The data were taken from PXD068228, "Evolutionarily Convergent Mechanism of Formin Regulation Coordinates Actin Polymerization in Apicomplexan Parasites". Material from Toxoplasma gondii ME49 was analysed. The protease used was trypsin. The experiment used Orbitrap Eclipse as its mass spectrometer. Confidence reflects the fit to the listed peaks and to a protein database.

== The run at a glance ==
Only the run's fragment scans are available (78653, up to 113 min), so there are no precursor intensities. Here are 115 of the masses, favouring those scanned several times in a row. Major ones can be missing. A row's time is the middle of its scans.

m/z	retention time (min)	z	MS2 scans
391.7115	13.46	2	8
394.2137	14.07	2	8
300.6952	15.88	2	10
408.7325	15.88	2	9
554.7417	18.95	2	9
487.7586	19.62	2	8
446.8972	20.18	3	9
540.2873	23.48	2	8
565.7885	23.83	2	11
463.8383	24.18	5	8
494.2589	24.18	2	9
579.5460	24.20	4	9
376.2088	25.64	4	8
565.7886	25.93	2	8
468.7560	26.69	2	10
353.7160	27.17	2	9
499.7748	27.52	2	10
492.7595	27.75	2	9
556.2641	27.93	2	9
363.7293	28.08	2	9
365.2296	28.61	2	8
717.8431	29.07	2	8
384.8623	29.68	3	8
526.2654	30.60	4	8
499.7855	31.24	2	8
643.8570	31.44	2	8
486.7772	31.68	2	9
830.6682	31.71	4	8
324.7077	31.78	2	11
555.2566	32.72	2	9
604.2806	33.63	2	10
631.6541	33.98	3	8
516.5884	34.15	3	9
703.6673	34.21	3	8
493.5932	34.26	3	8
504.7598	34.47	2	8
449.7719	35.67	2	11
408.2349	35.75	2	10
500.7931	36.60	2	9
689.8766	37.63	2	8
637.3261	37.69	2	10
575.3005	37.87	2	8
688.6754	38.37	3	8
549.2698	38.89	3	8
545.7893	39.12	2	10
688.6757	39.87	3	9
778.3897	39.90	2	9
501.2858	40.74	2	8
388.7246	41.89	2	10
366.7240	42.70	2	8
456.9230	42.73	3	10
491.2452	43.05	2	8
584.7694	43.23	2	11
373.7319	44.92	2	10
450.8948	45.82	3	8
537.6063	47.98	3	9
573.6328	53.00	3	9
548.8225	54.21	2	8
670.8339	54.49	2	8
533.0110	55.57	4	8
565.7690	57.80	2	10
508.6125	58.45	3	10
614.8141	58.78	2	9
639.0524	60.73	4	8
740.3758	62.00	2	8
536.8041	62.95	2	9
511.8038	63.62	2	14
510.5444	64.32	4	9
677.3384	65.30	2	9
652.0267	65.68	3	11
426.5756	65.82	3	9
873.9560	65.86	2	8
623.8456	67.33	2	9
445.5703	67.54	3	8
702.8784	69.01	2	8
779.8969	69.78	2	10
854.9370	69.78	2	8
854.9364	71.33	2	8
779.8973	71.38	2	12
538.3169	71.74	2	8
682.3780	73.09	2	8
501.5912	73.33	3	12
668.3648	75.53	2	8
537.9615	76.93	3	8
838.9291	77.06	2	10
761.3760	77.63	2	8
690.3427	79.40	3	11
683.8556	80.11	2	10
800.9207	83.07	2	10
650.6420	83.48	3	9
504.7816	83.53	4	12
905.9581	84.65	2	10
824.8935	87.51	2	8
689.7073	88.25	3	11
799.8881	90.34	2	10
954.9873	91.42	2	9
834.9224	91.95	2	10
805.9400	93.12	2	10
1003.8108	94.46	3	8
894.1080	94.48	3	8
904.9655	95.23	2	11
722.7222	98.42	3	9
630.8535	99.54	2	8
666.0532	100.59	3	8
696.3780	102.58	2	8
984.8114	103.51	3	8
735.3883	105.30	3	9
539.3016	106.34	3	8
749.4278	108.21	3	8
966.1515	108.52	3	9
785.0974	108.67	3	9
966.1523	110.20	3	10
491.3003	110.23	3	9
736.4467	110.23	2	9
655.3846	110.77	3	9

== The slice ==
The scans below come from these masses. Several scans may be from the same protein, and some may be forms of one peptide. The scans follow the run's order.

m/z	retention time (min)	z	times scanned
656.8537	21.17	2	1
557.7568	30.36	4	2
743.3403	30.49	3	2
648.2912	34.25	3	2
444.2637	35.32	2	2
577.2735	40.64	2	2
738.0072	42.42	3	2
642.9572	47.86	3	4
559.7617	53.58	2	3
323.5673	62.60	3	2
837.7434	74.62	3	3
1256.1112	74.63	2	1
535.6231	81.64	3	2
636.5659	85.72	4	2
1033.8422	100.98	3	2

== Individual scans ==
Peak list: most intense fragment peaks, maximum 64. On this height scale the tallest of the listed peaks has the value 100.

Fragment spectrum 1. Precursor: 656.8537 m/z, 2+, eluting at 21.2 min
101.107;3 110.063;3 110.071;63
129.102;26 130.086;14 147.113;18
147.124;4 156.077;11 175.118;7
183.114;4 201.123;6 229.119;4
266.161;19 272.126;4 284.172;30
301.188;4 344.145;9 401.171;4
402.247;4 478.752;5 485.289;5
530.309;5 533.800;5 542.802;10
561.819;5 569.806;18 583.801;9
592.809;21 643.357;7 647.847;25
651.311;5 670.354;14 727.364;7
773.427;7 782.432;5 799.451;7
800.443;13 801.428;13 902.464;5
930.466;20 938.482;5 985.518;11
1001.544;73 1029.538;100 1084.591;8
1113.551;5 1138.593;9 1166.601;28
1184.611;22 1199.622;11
Ions assigned: 147.11 (y1+); 284.17 (y2+); 643.36 (y5+); 799.45 (y6+); 485.29 (y8++); 1084.59 (y9+); 542.80 (y9++); 1199.62 (y10+); 229.12 (b2+); 344.15 (b3+); 670.35 (b6+); 930.47 (b8+); 1029.54 (b9+); 1166.60 (b10+); 583.80 (b10++); 129.10 (y1-H2O+); 130.09 (y1-NH3+); 266.16 (y2-H2O+); 782.43 (y6-NH3+); 533.80 (y9-H2O++); 201.12 (a2+); 1001.54 (a9+); 647.85 (precursor-H2O++); 401.17 (int DDAV); 101.11 (immonium K); 110.07 (immonium H)
Top hit: LDDAVRPYVHK, probability 99%
Protein: U2 small nuclear ribonucleoprotein family protein, putative (TGME49_205010, S8F8W2)
Likely interfering peptide: GAAGANAGNVQNLR (2+, m/z 656.84): 175.12 (y1+); 402.25 (y3+); 530.31 (y4+); 800.44 (y7+); 985.52 (y9+); 1184.61 (y12+)

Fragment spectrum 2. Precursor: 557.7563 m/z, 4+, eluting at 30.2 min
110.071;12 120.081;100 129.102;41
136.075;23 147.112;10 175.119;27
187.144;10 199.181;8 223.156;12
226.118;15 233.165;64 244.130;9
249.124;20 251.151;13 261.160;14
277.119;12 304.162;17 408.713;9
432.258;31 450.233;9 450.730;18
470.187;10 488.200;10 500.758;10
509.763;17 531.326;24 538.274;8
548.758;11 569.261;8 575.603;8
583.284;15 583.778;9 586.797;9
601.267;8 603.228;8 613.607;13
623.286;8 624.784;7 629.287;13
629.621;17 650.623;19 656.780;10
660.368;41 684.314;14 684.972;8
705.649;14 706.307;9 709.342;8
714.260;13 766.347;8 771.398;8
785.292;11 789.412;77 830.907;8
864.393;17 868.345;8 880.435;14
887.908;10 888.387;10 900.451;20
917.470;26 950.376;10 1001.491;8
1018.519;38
Ions assigned: 175.12 (y1+); 304.16 (y2+); 432.26 (y3+); 531.33 (y4+); 660.37 (y5+); 789.41 (y6+); 917.47 (y7+); 1018.52 (y8+); 509.76 (y8++); 583.28 (y9++); 613.61 (y15+++); 705.65 (y17+++); 261.16 (b2+); 771.40 (y6-H2O+); 900.45 (y7-NH3+); 450.23 (y7-H2O++); 450.73 (y7-NH3++); 1001.49 (y8-NH3+); 500.76 (y8-H2O++); 488.20 (b8-NH3++); 233.17 (a2+); 244.13 (int DK); 249.12 (int FE-CO); 277.12 (int FE); 120.08 (immonium F)
Top hit: LFEDKDEDAM(ox)TQEEVKER, probability 99%
Protein: U2 small nuclear ribonucleoprotein family protein, putative (TGME49_205010, S8F8W2)

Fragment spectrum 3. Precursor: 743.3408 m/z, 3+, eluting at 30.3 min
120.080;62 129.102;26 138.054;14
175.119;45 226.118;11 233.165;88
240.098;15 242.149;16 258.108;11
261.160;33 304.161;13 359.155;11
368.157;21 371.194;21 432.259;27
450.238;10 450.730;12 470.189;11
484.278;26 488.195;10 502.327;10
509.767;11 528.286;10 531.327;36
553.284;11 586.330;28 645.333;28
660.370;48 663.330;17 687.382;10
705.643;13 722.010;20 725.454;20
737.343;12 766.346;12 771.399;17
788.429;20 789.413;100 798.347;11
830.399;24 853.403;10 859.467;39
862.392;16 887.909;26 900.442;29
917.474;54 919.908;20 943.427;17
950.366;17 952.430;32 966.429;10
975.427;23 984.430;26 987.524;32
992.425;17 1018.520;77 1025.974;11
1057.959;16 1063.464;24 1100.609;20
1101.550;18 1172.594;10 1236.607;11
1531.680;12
The same neutral mass as scan 2, in a different charge state and at about the same time. The peaks in common include scan 2's y3+, y4+, y5+, y6+, y7+, y8+, y8++ and y17+++.
Ions assigned: 175.12 (y1+); 304.16 (y2+); 432.26 (y3+); 531.33 (y4+); 660.37 (y5+); 789.41 (y6+); 917.47 (y7+); 1018.52 (y8+); 509.77 (y8++); 1236.61 (y10+); 798.35 (y13++); 862.39 (y14++); 919.91 (y15++); 984.43 (y16++); 1057.96 (y17++); 705.64 (y17+++); 261.16 (b2+); 992.43 (b8+); 1063.46 (b9+); 771.40 (y6-H2O+); 900.44 (y7-NH3+); 450.24 (y7-H2O++); 450.73 (y7-NH3++); 1101.55 (y9-CH4SO+); 1172.59 (y10-CH4SO+); 766.35 (y13-CH4SO++); 830.40 (y14-CH4SO++); 853.40 (y14-H2O++); 887.91 (y15-CH4SO++); 952.43 (y16-CH4SO++); 975.43 (y16-H2O++); 1025.97 (y17-CH4SO++); 488.20 (b8-NH3++); 233.17 (a2+); 722.01 (precursor-CH4SO+++); 737.34 (precursor-H2O+++); 240.10 (int QE-H2O); 258.11 (int QE); 359.16 (int DKD); 120.08 (immonium F)
Top hit: LFEDKDEDAM(ox)TQEEVKER, probability 99%
Protein: U2 small nuclear ribonucleoprotein family protein, putative (TGME49_205010, S8F8W2)

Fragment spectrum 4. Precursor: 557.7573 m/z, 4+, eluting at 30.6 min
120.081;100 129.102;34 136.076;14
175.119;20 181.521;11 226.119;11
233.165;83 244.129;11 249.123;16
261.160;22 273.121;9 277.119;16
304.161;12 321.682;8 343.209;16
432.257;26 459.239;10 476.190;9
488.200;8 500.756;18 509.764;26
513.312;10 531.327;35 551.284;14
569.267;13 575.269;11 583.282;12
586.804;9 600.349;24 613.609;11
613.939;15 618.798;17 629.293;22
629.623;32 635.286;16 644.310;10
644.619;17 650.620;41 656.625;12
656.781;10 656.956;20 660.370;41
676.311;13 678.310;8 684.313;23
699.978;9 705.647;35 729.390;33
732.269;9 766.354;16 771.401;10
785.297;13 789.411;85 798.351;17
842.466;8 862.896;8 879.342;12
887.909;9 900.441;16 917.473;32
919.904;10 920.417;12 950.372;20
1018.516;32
The same neutral mass as scan 3, in a different charge state and at about the same time. The peaks in common include that scan's y5+, y6+, y7+, y8+, y8++, y13++, y15++ and y17+++.
Ions assigned: 175.12 (y1+); 304.16 (y2+); 432.26 (y3+); 531.33 (y4+); 660.37 (y5+); 789.41 (y6+); 917.47 (y7+); 459.24 (y7++); 1018.52 (y8+); 509.76 (y8++); 583.28 (y9++); 618.80 (y10++); 676.31 (y11++); 798.35 (y13++); 575.27 (y14+++); 919.90 (y15++); 613.61 (y15+++); 656.63 (y16+++); 705.65 (y17+++); 261.16 (b2+); 513.31 (y4-H2O+); 321.68 (y5-H2O++); 771.40 (y6-H2O+); 900.44 (y7-NH3+); 500.76 (y8-H2O++); 551.28 (y9-CH4SO++); 586.80 (y10-CH4SO++); 644.31 (y11-CH4SO++); 766.35 (y13-CH4SO++); 887.91 (y15-CH4SO++); 488.20 (b8-NH3++); 233.17 (a2+); 244.13 (int DK); 249.12 (int FE-CO); 277.12 (int FE); 120.08 (immonium F); 613.94 (y15+++ isotope); 656.96 (y16+++ isotope)
Top hit: LFEDKDEDAM(ox)TQEEVKER, probability 99%
Protein: U2 small nuclear ribonucleoprotein family protein, putative (TGME49_205010, S8F8W2)

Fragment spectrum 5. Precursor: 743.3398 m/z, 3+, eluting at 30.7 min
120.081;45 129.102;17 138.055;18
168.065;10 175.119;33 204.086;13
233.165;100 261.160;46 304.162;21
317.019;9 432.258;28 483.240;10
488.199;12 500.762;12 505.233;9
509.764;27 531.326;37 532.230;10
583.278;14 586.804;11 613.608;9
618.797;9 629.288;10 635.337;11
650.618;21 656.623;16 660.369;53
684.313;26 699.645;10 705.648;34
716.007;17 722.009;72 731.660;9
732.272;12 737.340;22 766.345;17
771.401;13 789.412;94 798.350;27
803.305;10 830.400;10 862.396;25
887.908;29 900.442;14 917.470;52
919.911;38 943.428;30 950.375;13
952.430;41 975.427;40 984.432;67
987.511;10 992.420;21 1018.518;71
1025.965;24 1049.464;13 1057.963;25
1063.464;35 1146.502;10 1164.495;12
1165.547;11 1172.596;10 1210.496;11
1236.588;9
The same neutral mass as scan 2, at another charge. Shared peaks include scan 2's y5+, y6+, y7+, y8+, y8++, y9++, y15+++ and y17+++.
Ions assigned: 175.12 (y1+); 304.16 (y2+); 432.26 (y3+); 531.33 (y4+); 660.37 (y5+); 789.41 (y6+); 917.47 (y7+); 1018.52 (y8+); 509.76 (y8++); 1165.55 (y9+); 583.28 (y9++); 1236.59 (y10+); 618.80 (y10++); 798.35 (y13++); 862.40 (y14++); 919.91 (y15++); 613.61 (y15+++); 984.43 (y16++); 656.62 (y16+++); 1057.96 (y17++); 705.65 (y17+++); 261.16 (b2+); 505.23 (b4+); 992.42 (b8+); 1063.46 (b9+); 532.23 (b9++); 1210.50 (b10+); 771.40 (y6-H2O+); 900.44 (y7-NH3+); 500.76 (y8-H2O++); 1172.60 (y10-CH4SO+); 586.80 (y10-CH4SO++); 766.35 (y13-CH4SO++); 830.40 (y14-CH4SO++); 887.91 (y15-CH4SO++); 952.43 (y16-CH4SO++); 975.43 (y16-H2O++); 1025.97 (y17-CH4SO++); 1049.46 (y17-NH3++); 488.20 (b8-NH3++); 1146.50 (b10-CH4SO+); 233.17 (a2+); 722.01 (precursor-CH4SO+++); 737.34 (precursor-H2O+++); 120.08 (immonium F)
Top hit: LFEDKDEDAM(ox)TQEEVKER, probability 99%
Protein: U2 small nuclear ribonucleoprotein family protein, putative (TGME49_205010, S8F8W2)

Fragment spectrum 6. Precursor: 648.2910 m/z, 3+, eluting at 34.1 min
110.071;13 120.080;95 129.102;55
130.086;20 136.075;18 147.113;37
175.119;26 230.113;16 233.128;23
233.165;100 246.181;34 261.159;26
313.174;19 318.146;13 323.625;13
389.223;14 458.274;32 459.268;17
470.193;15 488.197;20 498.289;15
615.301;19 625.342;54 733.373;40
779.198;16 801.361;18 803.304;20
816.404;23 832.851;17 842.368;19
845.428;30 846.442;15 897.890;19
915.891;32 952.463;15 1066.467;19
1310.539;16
Relative to scan 2, the neutral mass is about 285.14 Da lighter. The peaks in common include scan 2's b2+. Shifted by that mass: that scan's y3+ to 147.11 (y1+ here), y4+ to 246.18 (y2+ here), y8+ to 733.37 (y6+ here).
Ions assigned: 147.11 (y1+); 246.18 (y2+); 733.37 (y6+); 1066.47 (y9+); 1310.54 (y11+); 261.16 (b2+); 129.10 (y1-H2O+); 130.09 (y1-NH3+); 615.30 (y5-NH3+); 816.40 (y7-CH4SO+); 832.85 (y14-H2O++); 488.20 (b8-NH3++); 233.17 (a2+); 230.11 (int TQ); 120.08 (immonium F)
Top hit: LFEDKDEDAM(ox)TQEEVK, probability 90%
Protein: U2 small nuclear ribonucleoprotein family protein, putative (TGME49_205010, S8F8W2)

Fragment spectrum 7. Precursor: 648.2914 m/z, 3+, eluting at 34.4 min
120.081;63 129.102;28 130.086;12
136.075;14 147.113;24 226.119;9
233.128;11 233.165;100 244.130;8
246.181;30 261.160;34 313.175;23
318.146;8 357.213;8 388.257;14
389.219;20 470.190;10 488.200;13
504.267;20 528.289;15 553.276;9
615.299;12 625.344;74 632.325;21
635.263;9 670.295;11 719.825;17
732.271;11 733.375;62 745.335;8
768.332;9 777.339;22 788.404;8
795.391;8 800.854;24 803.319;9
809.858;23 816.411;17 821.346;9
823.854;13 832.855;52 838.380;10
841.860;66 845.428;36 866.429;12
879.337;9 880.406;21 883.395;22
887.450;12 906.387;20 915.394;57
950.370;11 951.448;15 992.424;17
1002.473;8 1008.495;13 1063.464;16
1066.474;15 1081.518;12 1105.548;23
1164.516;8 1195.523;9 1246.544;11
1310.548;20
Same precursor as scan 6 and at about the same time. Shared peaks include that scan's b2+, y1+, y2+, y6+, y9+ and y11+.
Ions assigned: 147.11 (y1+); 246.18 (y2+); 504.27 (y4+); 632.33 (y5+); 733.38 (y6+); 880.41 (y7+); 951.45 (y8+); 1066.47 (y9+); 1195.52 (y10+); 1310.55 (y11+); 719.83 (y12++); 777.34 (y13++); 841.86 (y14++); 915.39 (y15++); 261.16 (b2+); 992.42 (b8+); 1063.46 (b9+); 129.10 (y1-H2O+); 130.09 (y1-NH3+); 357.21 (y3-H2O+); 615.30 (y5-NH3+); 816.41 (y7-CH4SO+); 887.45 (y8-CH4SO+); 1002.47 (y9-CH4SO+); 1246.54 (y11-CH4SO+); 745.34 (y13-CH4SO++); 768.33 (y13-H2O++); 809.86 (y14-CH4SO++); 832.86 (y14-H2O++); 883.40 (y15-CH4SO++); 906.39 (y15-H2O++); 488.20 (b8-NH3++); 233.17 (a2+); 244.13 (int DK); 120.08 (immonium F)
Top hit: LFEDKDEDAM(ox)TQEEVK, probability 99%
Protein: U2 small nuclear ribonucleoprotein family protein, putative (TGME49_205010, S8F8W2)

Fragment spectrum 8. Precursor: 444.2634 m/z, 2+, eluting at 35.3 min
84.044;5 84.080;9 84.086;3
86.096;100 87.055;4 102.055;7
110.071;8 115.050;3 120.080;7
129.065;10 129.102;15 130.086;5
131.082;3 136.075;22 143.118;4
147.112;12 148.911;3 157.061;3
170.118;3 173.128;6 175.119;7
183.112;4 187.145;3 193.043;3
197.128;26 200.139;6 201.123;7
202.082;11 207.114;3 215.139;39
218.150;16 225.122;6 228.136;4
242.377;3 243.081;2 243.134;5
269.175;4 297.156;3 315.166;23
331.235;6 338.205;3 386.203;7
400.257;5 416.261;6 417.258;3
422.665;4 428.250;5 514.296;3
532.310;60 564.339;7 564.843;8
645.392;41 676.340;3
Ions assigned: 147.11 (y1+); 218.15 (y2+); 331.24 (y3+); 532.31 (y5+); 645.39 (y6+); 243.13 (b2+); 129.10 (y1-H2O+); 130.09 (y1-NH3+); 200.14 (y2-H2O+); 201.12 (y2-NH3+); 428.25 (y4-NH3+); 514.30 (y5-H2O+); 225.12 (b2-H2O+); 338.21 (b3-H2O+); 102.06 (a1+); 215.14 (a2+); 202.08 (int SN); 228.14 (int NL); 297.16 (int ISN-H2O); 315.17 (int ISN); 386.20 (int SNLA); 84.04 (immonium E-H2O); 84.08 (immonium K-NH3); 86.10 (immonium L/I); 87.06 (immonium N)
Top hit: EIISNLAK, probability 99%
Protein: U2 small nuclear ribonucleoprotein family protein, putative (TGME49_205010, S8F8W2)

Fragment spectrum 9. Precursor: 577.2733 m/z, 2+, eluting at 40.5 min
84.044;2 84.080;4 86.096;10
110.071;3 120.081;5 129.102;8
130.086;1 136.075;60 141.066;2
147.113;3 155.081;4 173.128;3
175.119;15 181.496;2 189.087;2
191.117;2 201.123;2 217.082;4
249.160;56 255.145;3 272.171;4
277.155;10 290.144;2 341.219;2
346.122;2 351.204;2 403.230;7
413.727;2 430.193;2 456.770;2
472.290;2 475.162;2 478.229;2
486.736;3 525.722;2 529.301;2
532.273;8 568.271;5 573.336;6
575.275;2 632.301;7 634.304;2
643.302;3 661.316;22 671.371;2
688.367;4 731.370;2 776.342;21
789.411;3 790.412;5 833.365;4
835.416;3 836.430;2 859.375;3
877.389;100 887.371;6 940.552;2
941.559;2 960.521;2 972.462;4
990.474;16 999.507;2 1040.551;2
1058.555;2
Ions assigned: 175.12 (y1+); 290.14 (y2+); 403.23 (y3+); 532.27 (y4+); 661.32 (y5+); 776.34 (y6+); 877.39 (y7+); 990.47 (y8+); 277.16 (b2+); 643.30 (y5-H2O+); 859.38 (y7-H2O+); 430.19 (y7-H2O++); 972.46 (y8-H2O+); 486.74 (y8-H2O++); 249.16 (a2+); 568.27 (precursor-H2O++); 189.09 (int TD-CO); 217.08 (int TD); 346.12 (int TDE); 84.04 (immonium E-H2O); 86.10 (immonium L/I); 136.08 (immonium Y)
Top hit: YLTDEELDR, probability 99%
Protein: U2 small nuclear ribonucleoprotein family protein, putative (TGME49_205010, S8F8W2)

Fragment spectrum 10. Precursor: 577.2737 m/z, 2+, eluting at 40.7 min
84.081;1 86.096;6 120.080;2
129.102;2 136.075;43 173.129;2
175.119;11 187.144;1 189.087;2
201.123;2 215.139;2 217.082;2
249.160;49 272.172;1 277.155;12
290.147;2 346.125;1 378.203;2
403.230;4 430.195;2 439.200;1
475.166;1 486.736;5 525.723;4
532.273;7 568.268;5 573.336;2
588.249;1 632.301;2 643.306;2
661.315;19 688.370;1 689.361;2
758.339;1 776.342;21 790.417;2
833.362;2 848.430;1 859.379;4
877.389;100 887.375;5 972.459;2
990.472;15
The same precursor as scan 9 and at about the same time. Shared peaks include that scan's y1+, y2+, y3+, y4+, y5+, y6+, y7+ and y8+.
Ions assigned: 175.12 (y1+); 290.15 (y2+); 403.23 (y3+); 532.27 (y4+); 661.32 (y5+); 776.34 (y6+); 877.39 (y7+); 439.20 (y7++); 990.47 (y8+); 277.16 (b2+); 378.20 (b3+); 643.31 (y5-H2O+); 758.34 (y6-H2O+); 859.38 (y7-H2O+); 430.20 (y7-H2O++); 972.46 (y8-H2O+); 486.74 (y8-H2O++); 249.16 (a2+); 568.27 (precursor-H2O++); 187.14 (int LT-CO); 189.09 (int TD-CO); 215.14 (int LT); 217.08 (int TD); 346.13 (int TDE); 475.17 (int TDEE); 86.10 (immonium L/I); 136.08 (immonium Y)
Top hit: YLTDEELDR, probability 99%
Protein: U2 small nuclear ribonucleoprotein family protein, putative (TGME49_205010, S8F8W2)

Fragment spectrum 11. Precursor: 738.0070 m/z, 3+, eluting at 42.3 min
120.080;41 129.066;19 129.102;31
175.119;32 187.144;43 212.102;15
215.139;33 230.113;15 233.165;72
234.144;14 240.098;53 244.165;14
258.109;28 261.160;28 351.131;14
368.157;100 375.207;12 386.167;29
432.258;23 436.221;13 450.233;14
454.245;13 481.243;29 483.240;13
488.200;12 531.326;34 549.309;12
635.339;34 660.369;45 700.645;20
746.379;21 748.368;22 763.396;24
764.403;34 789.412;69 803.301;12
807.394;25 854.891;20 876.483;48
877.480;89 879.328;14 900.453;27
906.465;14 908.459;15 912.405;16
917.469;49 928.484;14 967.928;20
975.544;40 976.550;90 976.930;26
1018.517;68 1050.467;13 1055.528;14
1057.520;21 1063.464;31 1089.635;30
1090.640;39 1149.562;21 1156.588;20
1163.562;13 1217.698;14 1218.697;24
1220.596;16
Against scan 2, this peptide measures about 16.00 Da lighter. The peaks in common include scan 2's b2+, y1+, y3+, y4+, y5+, y6+, y7+ and y8+.
Ions assigned: 175.12 (y1+); 432.26 (y3+); 531.33 (y4+); 660.37 (y5+); 789.41 (y6+); 917.47 (y7+); 1018.52 (y8+); 1149.56 (y9+); 1220.60 (y10+); 261.16 (b2+); 1063.46 (b9+); 900.45 (y7-NH3+); 450.23 (y7-H2O++); 967.93 (y16-NH3++); 488.20 (b8-NH3++); 233.17 (a2+); 120.08 (immonium F)
Top hit: LFEDKDEDAMTQEEVKER, probability 99%
Protein: U2 small nuclear ribonucleoprotein family protein, putative (TGME49_205010, S8F8W2)

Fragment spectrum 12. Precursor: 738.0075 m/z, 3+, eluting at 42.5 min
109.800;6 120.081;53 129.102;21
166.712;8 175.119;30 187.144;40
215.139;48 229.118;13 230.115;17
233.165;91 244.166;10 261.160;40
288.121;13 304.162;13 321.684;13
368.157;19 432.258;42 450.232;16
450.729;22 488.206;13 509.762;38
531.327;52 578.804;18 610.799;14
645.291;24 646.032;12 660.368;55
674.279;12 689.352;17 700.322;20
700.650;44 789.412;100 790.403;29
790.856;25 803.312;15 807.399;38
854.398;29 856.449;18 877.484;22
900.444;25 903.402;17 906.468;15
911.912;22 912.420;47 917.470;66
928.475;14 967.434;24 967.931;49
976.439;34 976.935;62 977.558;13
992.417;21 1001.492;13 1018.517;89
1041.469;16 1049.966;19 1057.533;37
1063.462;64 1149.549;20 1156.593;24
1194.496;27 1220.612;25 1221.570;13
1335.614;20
Same precursor as scan 11 and at about the same time. Shared peaks include that scan's y1+, y3+, y4+, y5+, y6+, y7+, y8+ and y9+.
Ions assigned: 175.12 (y1+); 304.16 (y2+); 432.26 (y3+); 531.33 (y4+); 660.37 (y5+); 789.41 (y6+); 917.47 (y7+); 1018.52 (y8+); 509.76 (y8++); 1149.55 (y9+); 610.80 (y10++); 1335.61 (y11+); 854.40 (y14++); 911.91 (y15++); 976.44 (y16++); 1049.97 (y17++); 261.16 (b2+); 992.42 (b8+); 1063.46 (b9+); 1194.50 (b10+); 321.68 (y5-H2O++); 900.44 (y7-NH3+); 450.23 (y7-H2O++); 450.73 (y7-NH3++); 1001.49 (y8-NH3+); 903.40 (y15-NH3++); 967.43 (y16-H2O++); 967.93 (y16-NH3++); 488.21 (b8-NH3++); 233.17 (a2+); 229.12 (int EV); 230.12 (int TQ); 120.08 (immonium F); 912.42 (y15++ isotope); 976.94 (y16++ isotope)
Top hit: LFEDKDEDAMTQEEVKER, probability 99%
Protein: U2 small nuclear ribonucleoprotein family protein, putative (TGME49_205010, S8F8W2)

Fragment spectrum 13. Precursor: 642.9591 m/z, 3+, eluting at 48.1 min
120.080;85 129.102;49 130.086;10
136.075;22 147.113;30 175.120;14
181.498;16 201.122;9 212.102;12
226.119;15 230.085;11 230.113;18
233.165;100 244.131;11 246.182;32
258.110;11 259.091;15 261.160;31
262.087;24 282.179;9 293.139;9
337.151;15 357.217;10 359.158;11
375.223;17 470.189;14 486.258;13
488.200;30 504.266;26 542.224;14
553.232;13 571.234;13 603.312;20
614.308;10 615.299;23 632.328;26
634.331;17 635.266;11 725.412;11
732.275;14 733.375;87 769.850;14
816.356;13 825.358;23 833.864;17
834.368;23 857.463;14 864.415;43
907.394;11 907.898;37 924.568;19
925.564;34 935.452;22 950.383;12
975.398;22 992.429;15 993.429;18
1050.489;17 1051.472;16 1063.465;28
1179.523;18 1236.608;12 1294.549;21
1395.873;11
Relative to scan 6, the neutral mass is about 16.00 Da lighter. The peaks in common include scan 6's b2+, y1+, y2+ and y6+. Shifted by that mass: that scan's y9+ to 1050.49, y11+ to 1294.55.
Ions assigned: 147.11 (y1+); 246.18 (y2+); 375.22 (y3+); 504.27 (y4+); 632.33 (y5+); 733.38 (y6+); 864.42 (y7+); 935.45 (y8+); 1050.49 (y9+); 1179.52 (y10+); 1294.55 (y11+); 833.86 (y14++); 907.39 (y15++); 261.16 (b2+); 992.43 (b8+); 1063.47 (b9+); 129.10 (y1-H2O+); 130.09 (y1-NH3+); 357.22 (y3-H2O+); 486.26 (y4-H2O+); 614.31 (y5-H2O+); 615.30 (y5-NH3+); 825.36 (y14-NH3++); 975.40 (b8-NH3+); 488.20 (b8-NH3++); 233.17 (a2+); 212.10 (int TQ-H2O); 230.11 (int TQ); 244.13 (int DK); 258.11 (int QE); 259.09 (int EE); 359.16 (int DKD); 120.08 (immonium F); 834.37 (y14++ isotope); 993.43 (b8+ isotope)
Top hit: LFEDKDEDAMTQEEVK, probability 99%
Protein: U2 small nuclear ribonucleoprotein family protein, putative (TGME49_205010, S8F8W2)

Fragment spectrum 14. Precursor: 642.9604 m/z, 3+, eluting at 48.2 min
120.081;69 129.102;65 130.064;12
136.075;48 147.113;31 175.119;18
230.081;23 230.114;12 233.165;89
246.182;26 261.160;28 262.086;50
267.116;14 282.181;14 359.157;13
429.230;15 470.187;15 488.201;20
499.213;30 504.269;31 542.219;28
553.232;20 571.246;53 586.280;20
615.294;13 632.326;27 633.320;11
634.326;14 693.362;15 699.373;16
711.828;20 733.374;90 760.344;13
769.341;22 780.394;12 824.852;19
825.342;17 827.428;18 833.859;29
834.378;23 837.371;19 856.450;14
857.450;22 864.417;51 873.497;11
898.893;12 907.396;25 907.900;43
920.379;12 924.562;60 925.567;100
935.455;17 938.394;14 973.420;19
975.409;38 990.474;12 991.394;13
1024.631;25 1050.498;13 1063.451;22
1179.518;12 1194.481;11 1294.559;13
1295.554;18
Same precursor as scan 13 and at about the same time. The peaks in common include scan 13's y6+, y7+, y8+, y9+, y10+, y11+, y14++ and y15++.
Ions assigned: 147.11 (y1+); 246.18 (y2+); 504.27 (y4+); 632.33 (y5+); 733.37 (y6+); 864.42 (y7+); 935.46 (y8+); 1050.50 (y9+); 1179.52 (y10+); 1294.56 (y11+); 711.83 (y12++); 769.34 (y13++); 833.86 (y14++); 907.40 (y15++); 261.16 (b2+); 633.32 (b5+); 1063.45 (b9+); 1194.48 (b10+); 1295.55 (b11+); 129.10 (y1-H2O+); 615.29 (y5-NH3+); 760.34 (y13-H2O++); 824.85 (y14-H2O++); 825.34 (y14-NH3++); 898.89 (y15-NH3++); 975.41 (b8-NH3+); 488.20 (b8-NH3++); 233.17 (a2+); 230.11 (int TQ); 359.16 (int DKD); 120.08 (immonium F); 907.90 (y15++ isotope)
Top hit: LFEDKDEDAMTQEEVK, probability 99%
Protein: U2 small nuclear ribonucleoprotein family protein, putative (TGME49_205010, S8F8W2)

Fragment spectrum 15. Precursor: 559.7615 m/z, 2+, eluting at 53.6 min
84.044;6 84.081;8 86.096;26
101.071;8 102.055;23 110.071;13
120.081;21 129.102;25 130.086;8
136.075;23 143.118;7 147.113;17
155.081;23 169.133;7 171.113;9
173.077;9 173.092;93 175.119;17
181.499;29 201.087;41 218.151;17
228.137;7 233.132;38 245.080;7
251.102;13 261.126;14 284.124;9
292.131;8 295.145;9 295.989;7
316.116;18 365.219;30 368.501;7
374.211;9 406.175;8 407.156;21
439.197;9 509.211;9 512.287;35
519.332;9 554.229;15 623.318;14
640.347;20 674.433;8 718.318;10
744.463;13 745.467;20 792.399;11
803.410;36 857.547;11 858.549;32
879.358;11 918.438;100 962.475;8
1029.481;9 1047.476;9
Ions assigned: 147.11 (y1+); 218.15 (y2+); 365.22 (y3+); 512.29 (y4+); 640.35 (y5+); 803.41 (y6+); 918.44 (y7+); 1047.48 (y8+); 201.09 (b2+); 316.12 (b3+); 129.10 (y1-H2O+); 130.09 (y1-NH3+); 623.32 (y5-NH3+); 173.09 (a2+); 245.08 (int ED); 292.13 (int YQ); 295.15 (int FF); 407.16 (int DYQ); 439.20 (int YQF); 554.23 (int DYQF); 84.04 (immonium E-H2O); 84.08 (immonium K-NH3); 101.07 (immonium Q); 102.06 (immonium E); 120.08 (immonium F); 136.08 (immonium Y)
Top hit: AEDYQFFAK, probability 99%
Protein: U2 small nuclear ribonucleoprotein family protein, putative (TGME49_205010, S8F8W2)

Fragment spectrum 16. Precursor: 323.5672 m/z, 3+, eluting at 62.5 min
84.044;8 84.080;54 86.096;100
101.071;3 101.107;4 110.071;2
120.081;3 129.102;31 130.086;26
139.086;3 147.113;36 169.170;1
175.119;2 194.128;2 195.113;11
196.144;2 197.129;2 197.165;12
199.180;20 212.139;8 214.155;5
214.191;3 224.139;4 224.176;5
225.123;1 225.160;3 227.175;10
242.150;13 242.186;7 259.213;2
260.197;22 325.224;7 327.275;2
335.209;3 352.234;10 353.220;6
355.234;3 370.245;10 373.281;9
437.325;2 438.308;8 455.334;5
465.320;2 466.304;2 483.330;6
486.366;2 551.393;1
Ions assigned: 147.11 (y1+); 260.20 (y2+); 373.28 (y3+); 486.37 (y4+); 242.19 (b2+); 370.25 (b3+); 483.33 (b4+); 129.10 (y1-H2O+); 130.09 (y1-NH3+); 224.18 (b2-H2O+); 225.16 (b2-NH3+); 352.23 (b3-H2O+); 353.22 (b3-NH3+); 465.32 (b4-H2O+); 466.30 (b4-NH3+); 101.11 (a1+); 214.19 (a2+); 455.33 (a4+); 199.18 (int LL-CO); 214.16 (int IQ-CO); 227.18 (int LL); 242.15 (int IQ); 355.23 (int IQL); 84.04 (immonium Q-NH3); 84.08 (immonium K-NH3); 86.10 (immonium L/I); 101.07 (immonium Q)
Top hit: KIQLLLLK, probability 99%
Protein: U2 small nuclear ribonucleoprotein family protein, putative (TGME49_205010, S8F8W2)

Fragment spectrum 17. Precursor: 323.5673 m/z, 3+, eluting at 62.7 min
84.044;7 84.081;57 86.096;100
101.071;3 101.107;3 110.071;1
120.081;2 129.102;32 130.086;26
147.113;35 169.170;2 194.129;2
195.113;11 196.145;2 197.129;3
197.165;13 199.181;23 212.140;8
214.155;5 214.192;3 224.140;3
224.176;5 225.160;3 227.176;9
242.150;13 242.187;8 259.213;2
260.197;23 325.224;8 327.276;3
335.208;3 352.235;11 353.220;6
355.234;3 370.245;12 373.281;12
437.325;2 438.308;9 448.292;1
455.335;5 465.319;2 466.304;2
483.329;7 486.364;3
Same precursor as scan 16 and at about the same time. Recurring here: scan 16's b2+, b3+, b4+, y1+, y2+, y3+ and y4+.
Ions assigned: 147.11 (y1+); 260.20 (y2+); 373.28 (y3+); 486.36 (y4+); 242.19 (b2+); 370.25 (b3+); 483.33 (b4+); 129.10 (y1-H2O+); 130.09 (y1-NH3+); 224.18 (b2-H2O+); 225.16 (b2-NH3+); 352.24 (b3-H2O+); 353.22 (b3-NH3+); 465.32 (b4-H2O+); 466.30 (b4-NH3+); 101.11 (a1+); 214.19 (a2+); 455.34 (a4+); 199.18 (int LL-CO); 214.16 (int IQ-CO); 227.18 (int LL); 242.15 (int IQ); 355.23 (int IQL); 84.04 (immonium Q-NH3); 84.08 (immonium K-NH3); 86.10 (immonium L/I); 101.07 (immonium Q)
Top hit: KIQLLLLK, probability 99%
Protein: U2 small nuclear ribonucleoprotein family protein, putative (TGME49_205010, S8F8W2)

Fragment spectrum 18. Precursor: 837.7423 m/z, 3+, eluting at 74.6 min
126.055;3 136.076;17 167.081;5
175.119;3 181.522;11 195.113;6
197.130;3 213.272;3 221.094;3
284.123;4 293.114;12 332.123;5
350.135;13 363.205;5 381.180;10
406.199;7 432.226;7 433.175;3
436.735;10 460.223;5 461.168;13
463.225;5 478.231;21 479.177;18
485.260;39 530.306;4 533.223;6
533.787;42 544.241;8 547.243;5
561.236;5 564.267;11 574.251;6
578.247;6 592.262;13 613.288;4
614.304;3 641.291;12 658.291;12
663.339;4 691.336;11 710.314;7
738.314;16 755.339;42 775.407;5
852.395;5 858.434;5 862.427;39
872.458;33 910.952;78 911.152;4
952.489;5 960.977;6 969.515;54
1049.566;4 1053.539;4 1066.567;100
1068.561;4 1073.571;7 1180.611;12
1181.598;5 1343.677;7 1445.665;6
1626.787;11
Ions assigned: 175.12 (y1+); 530.31 (y6+); 775.41 (y9+); 872.46 (y10+); 436.74 (y10++); 969.52 (y11+); 485.26 (y11++); 1066.57 (y12+); 533.79 (y12++); 1180.61 (y13+); 1343.68 (y14+); 1626.79 (y17+); 862.43 (y18++); 910.95 (y19++); 350.14 (b3+); 479.18 (b4+); 592.26 (b5+); 691.34 (b6+); 1445.67 (b13+); 952.49 (y11-NH3+); 663.34 (y14-H2O++); 332.12 (b3-H2O+); 461.17 (b4-H2O+); 574.25 (b5-H2O+); 564.27 (a5+); 195.11 (int PP); 197.13 (int VP); 221.09 (int GY); 284.12 (int PAD); 293.11 (int YE); 363.21 (int PPPA); 381.18 (int PPAD); 406.20 (int YEI); 478.23 (int PPPAD); 544.24 (int PPADY); 561.24 (int PADYN); 641.29 (int PPPADY); 136.08 (immonium Y)
Top hit: EGYEIVPPPADYNPPPSSAAAAAAR, probability 99%
Protein: U2 small nuclear ribonucleoprotein family protein, putative (TGME49_205010, S8F8W2)

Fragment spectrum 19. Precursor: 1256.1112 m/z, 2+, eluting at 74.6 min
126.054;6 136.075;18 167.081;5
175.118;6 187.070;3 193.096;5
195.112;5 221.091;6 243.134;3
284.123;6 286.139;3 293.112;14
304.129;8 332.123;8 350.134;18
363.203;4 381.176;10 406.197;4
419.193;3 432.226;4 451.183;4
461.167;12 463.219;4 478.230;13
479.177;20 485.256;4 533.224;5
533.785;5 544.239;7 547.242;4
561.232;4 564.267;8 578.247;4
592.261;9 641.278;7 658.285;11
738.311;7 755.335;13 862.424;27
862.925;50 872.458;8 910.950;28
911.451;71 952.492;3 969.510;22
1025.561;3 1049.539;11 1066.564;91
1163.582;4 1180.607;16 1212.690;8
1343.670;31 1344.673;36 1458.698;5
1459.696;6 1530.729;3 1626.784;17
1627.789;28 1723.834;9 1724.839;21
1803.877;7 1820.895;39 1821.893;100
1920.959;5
Same neutral mass as scan 18, in a different charge state and at about the same time. Recurring here: that scan's y11+, y12+, y12++, y13+, y14+, y17+, y18++ and y19++.
Ions assigned: 175.12 (y1+); 872.46 (y10+); 969.51 (y11+); 1066.56 (y12+); 533.79 (y12++); 1180.61 (y13+); 1343.67 (y14+); 1458.70 (y15+); 1626.78 (y17+); 1723.83 (y18+); 862.42 (y18++); 1820.90 (y19+); 910.95 (y19++); 187.07 (b2+); 350.13 (b3+); 479.18 (b4+); 592.26 (b5+); 952.49 (y11-NH3+); 1049.54 (y12-NH3+); 1163.58 (y13-NH3+); 1803.88 (y19-NH3+); 332.12 (b3-H2O+); 461.17 (b4-H2O+); 451.18 (a4+); 564.27 (a5+); 193.10 (int GY-CO); 195.11 (int PP); 221.09 (int GY); 243.13 (int EI); 284.12 (int PAD); 293.11 (int YE); 363.20 (int PPPA); 381.18 (int PPAD); 406.20 (int YEI); 463.22 (int GYEI); 478.23 (int PPPAD); 544.24 (int PPADY); 561.23 (int PADYN); 658.29 (int PPADYN); 136.08 (immonium Y); 862.93 (y18++ isotope); 1344.67 (y14+ isotope); 1459.70 (y15+ isotope); 1627.79 (y17+ isotope)
Top hit: EGYEIVPPPADYNPPPSSAAAAAAR, probability 99%
Protein: U2 small nuclear ribonucleoprotein family protein, putative (TGME49_205010, S8F8W2)

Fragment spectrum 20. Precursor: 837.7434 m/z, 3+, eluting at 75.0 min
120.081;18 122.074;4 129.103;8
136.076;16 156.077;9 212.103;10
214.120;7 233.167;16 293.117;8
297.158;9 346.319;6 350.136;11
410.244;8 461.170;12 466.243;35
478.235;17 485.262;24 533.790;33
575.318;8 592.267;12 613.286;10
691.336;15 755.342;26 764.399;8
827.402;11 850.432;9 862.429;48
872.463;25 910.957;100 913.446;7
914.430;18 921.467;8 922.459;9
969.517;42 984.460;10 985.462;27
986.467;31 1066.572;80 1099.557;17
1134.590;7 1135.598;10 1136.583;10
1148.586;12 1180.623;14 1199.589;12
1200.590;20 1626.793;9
Same neutral mass as scan 19, in a different charge state and at about the same time. Recurring here: that scan's y10+, y11+, y12+, y12++, y13+, y17+, y18++ and y19++.
Ions assigned: 872.46 (y10+); 969.52 (y11+); 485.26 (y11++); 1066.57 (y12+); 533.79 (y12++); 1180.62 (y13+); 1626.79 (y17+); 862.43 (y18++); 910.96 (y19++); 350.14 (b3+); 592.27 (b5+); 691.34 (b6+); 461.17 (b4-H2O+); 212.10 (int NP); 214.12 (int AAA); 293.12 (int YE); 478.24 (int PPPAD); 136.08 (immonium Y)
Top hit: EGYEIVPPPADYNPPPSSAAAAAAR, probability 90%
Protein: U2 small nuclear ribonucleoprotein family protein, putative (TGME49_205010, S8F8W2)

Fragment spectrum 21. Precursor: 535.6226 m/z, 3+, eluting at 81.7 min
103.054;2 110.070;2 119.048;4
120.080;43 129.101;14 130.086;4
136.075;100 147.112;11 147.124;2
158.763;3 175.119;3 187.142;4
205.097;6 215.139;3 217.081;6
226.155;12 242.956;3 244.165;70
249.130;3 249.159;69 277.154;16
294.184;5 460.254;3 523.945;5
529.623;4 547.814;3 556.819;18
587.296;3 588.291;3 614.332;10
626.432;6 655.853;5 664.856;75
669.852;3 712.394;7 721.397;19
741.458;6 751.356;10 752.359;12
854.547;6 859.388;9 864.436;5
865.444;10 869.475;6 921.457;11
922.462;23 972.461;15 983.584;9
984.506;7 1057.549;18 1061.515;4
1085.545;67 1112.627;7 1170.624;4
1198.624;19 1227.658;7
Compared with scan 10, this peptide measures about 451.31 Da heavier. Recurring here: that scan's b2+. Moved by the same mass: scan 10's y1+ to 626.43 (y5+ here), y2+ to 741.46 (y6+ here), y3+ to 854.55 (y7+ here), y4+ to 983.58 (y8+ here), y5+ to 1112.63 (y9+ here).
Ions assigned: 147.11 (y1+); 244.17 (y2+); 626.43 (y5+); 741.46 (y6+); 854.55 (y7+); 983.58 (y8+); 1112.63 (y9+); 556.82 (y9++); 1227.66 (y10+); 614.33 (y10++); 664.86 (y11++); 721.40 (y12++); 277.15 (b2+); 129.10 (y1-H2O+); 130.09 (y1-NH3+); 226.16 (y2-H2O+); 547.81 (y9-H2O++); 655.85 (y11-H2O++); 712.39 (y12-H2O++); 249.16 (a2+); 529.62 (precursor-H2O+++); 187.14 (int LT-CO); 215.14 (int LT); 217.08 (int TD); 136.08 (immonium Y)
Top hit: YLTDEELDRLLPK, probability 99%
Protein: U2 small nuclear ribonucleoprotein family protein, putative (TGME49_205010, S8F8W2)

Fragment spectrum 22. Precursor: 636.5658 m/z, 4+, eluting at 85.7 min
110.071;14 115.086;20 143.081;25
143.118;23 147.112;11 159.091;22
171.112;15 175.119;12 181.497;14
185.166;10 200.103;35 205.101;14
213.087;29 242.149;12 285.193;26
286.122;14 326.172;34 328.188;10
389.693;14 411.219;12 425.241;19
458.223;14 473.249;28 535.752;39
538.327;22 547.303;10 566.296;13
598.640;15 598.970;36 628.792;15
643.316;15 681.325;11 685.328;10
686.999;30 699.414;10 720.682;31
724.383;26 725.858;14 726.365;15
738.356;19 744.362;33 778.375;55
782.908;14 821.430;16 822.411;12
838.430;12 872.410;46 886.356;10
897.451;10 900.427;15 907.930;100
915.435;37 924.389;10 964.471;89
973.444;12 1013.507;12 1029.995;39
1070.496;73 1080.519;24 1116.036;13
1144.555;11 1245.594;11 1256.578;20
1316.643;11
Ions assigned: 175.12 (y1+); 566.30 (y4+); 681.33 (y5+); 778.38 (y6+); 389.69 (y6++); 915.44 (y7+); 458.22 (y7++); 872.41 (y14++); 907.93 (y15++); 964.47 (y16++); 643.32 (y16+++); 1030.00 (y17++); 687.00 (y17+++); 1080.52 (y18++); 720.68 (y18+++); 1116.04 (y19++); 744.36 (y19+++); 143.08 (b2+); 200.10 (b3+); 115.09 (a2+); 143.12 (int GL-CO); 171.11 (int GL); 213.09 (int PD); 242.15 (int AGL); 326.17 (int PDI); 110.07 (immonium H)
Top hit: AAGLATMIATMRPDIDHPDEYVR, probability 99%
Protein: U2 small nuclear ribonucleoprotein family protein, putative (TGME49_205010, S8F8W2)

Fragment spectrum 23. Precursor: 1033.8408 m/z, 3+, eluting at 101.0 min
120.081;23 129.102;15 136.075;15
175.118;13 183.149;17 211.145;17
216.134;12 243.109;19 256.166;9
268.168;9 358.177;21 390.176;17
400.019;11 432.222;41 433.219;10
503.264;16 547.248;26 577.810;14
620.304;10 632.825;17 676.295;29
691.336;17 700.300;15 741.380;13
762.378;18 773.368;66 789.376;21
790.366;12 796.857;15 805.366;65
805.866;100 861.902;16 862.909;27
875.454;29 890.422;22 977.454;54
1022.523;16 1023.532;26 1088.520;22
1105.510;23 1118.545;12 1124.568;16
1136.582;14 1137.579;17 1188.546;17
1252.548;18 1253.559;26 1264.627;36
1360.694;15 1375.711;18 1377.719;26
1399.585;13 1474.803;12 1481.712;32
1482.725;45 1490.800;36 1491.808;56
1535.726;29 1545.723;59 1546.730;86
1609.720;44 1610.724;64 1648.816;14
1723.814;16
Ions assigned: 175.12 (y1+); 432.22 (y3+); 547.25 (y4+); 676.30 (y5+); 789.38 (y6+); 890.42 (y7+); 977.45 (y8+); 1105.51 (y9+); 1252.55 (y10+); 1399.59 (y11+); 700.30 (y11++); 1609.72 (y13+); 805.37 (y13++); 861.90 (y14++); 216.13 (b2+); 620.30 (b6+); 691.34 (b7+); 762.38 (b8+); 875.45 (b9+); 1022.52 (b10+); 1136.58 (b11+); 1264.63 (b12+); 632.83 (b12++); 1377.72 (b13+); 1490.80 (b14+); 1188.55 (y10-CH4SO+); 1545.72 (y13-CH4SO+); 773.37 (y13-CH4SO++); 796.86 (y13-NH3++); 503.26 (b10-NH3++); 1360.69 (b13-NH3+); 183.15 (int LP-CO); 211.15 (int LP); 243.11 (int NQ); 256.17 (int AAL); 358.18 (int PLM(ox)); 390.18 (int FNQ); 120.08 (immonium F); 805.87 (y13++ isotope); 1137.58 (b11+ isotope); 1253.56 (y10+ isotope); 1491.81 (b14+ isotope); 1546.73 (y13-CH4SO+ isotope); 1610.72 (y13+ isotope)
Top hit: SKEFGAAALFNQILPLM(ox)M(ox)QSTLEDQER, probability 99%
Protein: U2 small nuclear ribonucleoprotein family protein, putative (TGME49_205010, S8F8W2)

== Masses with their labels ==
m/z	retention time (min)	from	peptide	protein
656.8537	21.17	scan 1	LDDAVRPYVHK	U2 small nuclear ribonucleoprotein family protein, putative (S8F8W2)
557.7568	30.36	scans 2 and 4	LFEDKDEDAM(ox)TQEEVKER	U2 small nuclear ribonucleoprotein family protein, putative (S8F8W2)
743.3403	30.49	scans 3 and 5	LFEDKDEDAM(ox)TQEEVKER	U2 small nuclear ribonucleoprotein family protein, putative (S8F8W2)
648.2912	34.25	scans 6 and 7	LFEDKDEDAM(ox)TQEEVK	U2 small nuclear ribonucleoprotein family protein, putative (S8F8W2)
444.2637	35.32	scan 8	EIISNLAK	U2 small nuclear ribonucleoprotein family protein, putative (S8F8W2)
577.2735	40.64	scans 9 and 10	YLTDEELDR	U2 small nuclear ribonucleoprotein family protein, putative (S8F8W2)
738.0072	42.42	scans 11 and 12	LFEDKDEDAMTQEEVKER	U2 small nuclear ribonucleoprotein family protein, putative (S8F8W2)
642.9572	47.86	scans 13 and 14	LFEDKDEDAMTQEEVK	U2 small nuclear ribonucleoprotein family protein, putative (S8F8W2)
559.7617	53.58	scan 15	AEDYQFFAK	U2 small nuclear ribonucleoprotein family protein, putative (S8F8W2)
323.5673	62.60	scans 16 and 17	KIQLLLLK	U2 small nuclear ribonucleoprotein family protein, putative (S8F8W2)
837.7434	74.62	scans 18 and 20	EGYEIVPPPADYNPPPSSAAAAAAR	U2 small nuclear ribonucleoprotein family protein, putative (S8F8W2)
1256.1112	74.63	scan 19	EGYEIVPPPADYNPPPSSAAAAAAR	U2 small nuclear ribonucleoprotein family protein, putative (S8F8W2)
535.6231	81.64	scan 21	YLTDEELDRLLPK	U2 small nuclear ribonucleoprotein family protein, putative (S8F8W2)
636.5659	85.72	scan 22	AAGLATMIATMRPDIDHPDEYVR	U2 small nuclear ribonucleoprotein family protein, putative (S8F8W2)
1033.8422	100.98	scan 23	SKEFGAAALFNQILPLM(ox)M(ox)QSTLEDQER	U2 small nuclear ribonucleoprotein family protein, putative (S8F8W2)

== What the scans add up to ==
- Scans 1, 2, 3, 4, 5, 6, 7, 8, 9, 10, 11, 12, 13, 14, 15, 16, 17, 18, 19, 20, 21, 22 and 23: 11 peptides of U2 small nuclear ribonucleoprotein family protein, putative (TGME49_205010, S8F8W2). These scans cover residues 451-488, 550-584, 604-630, 644-654 and 676-706 of its 1386 residues.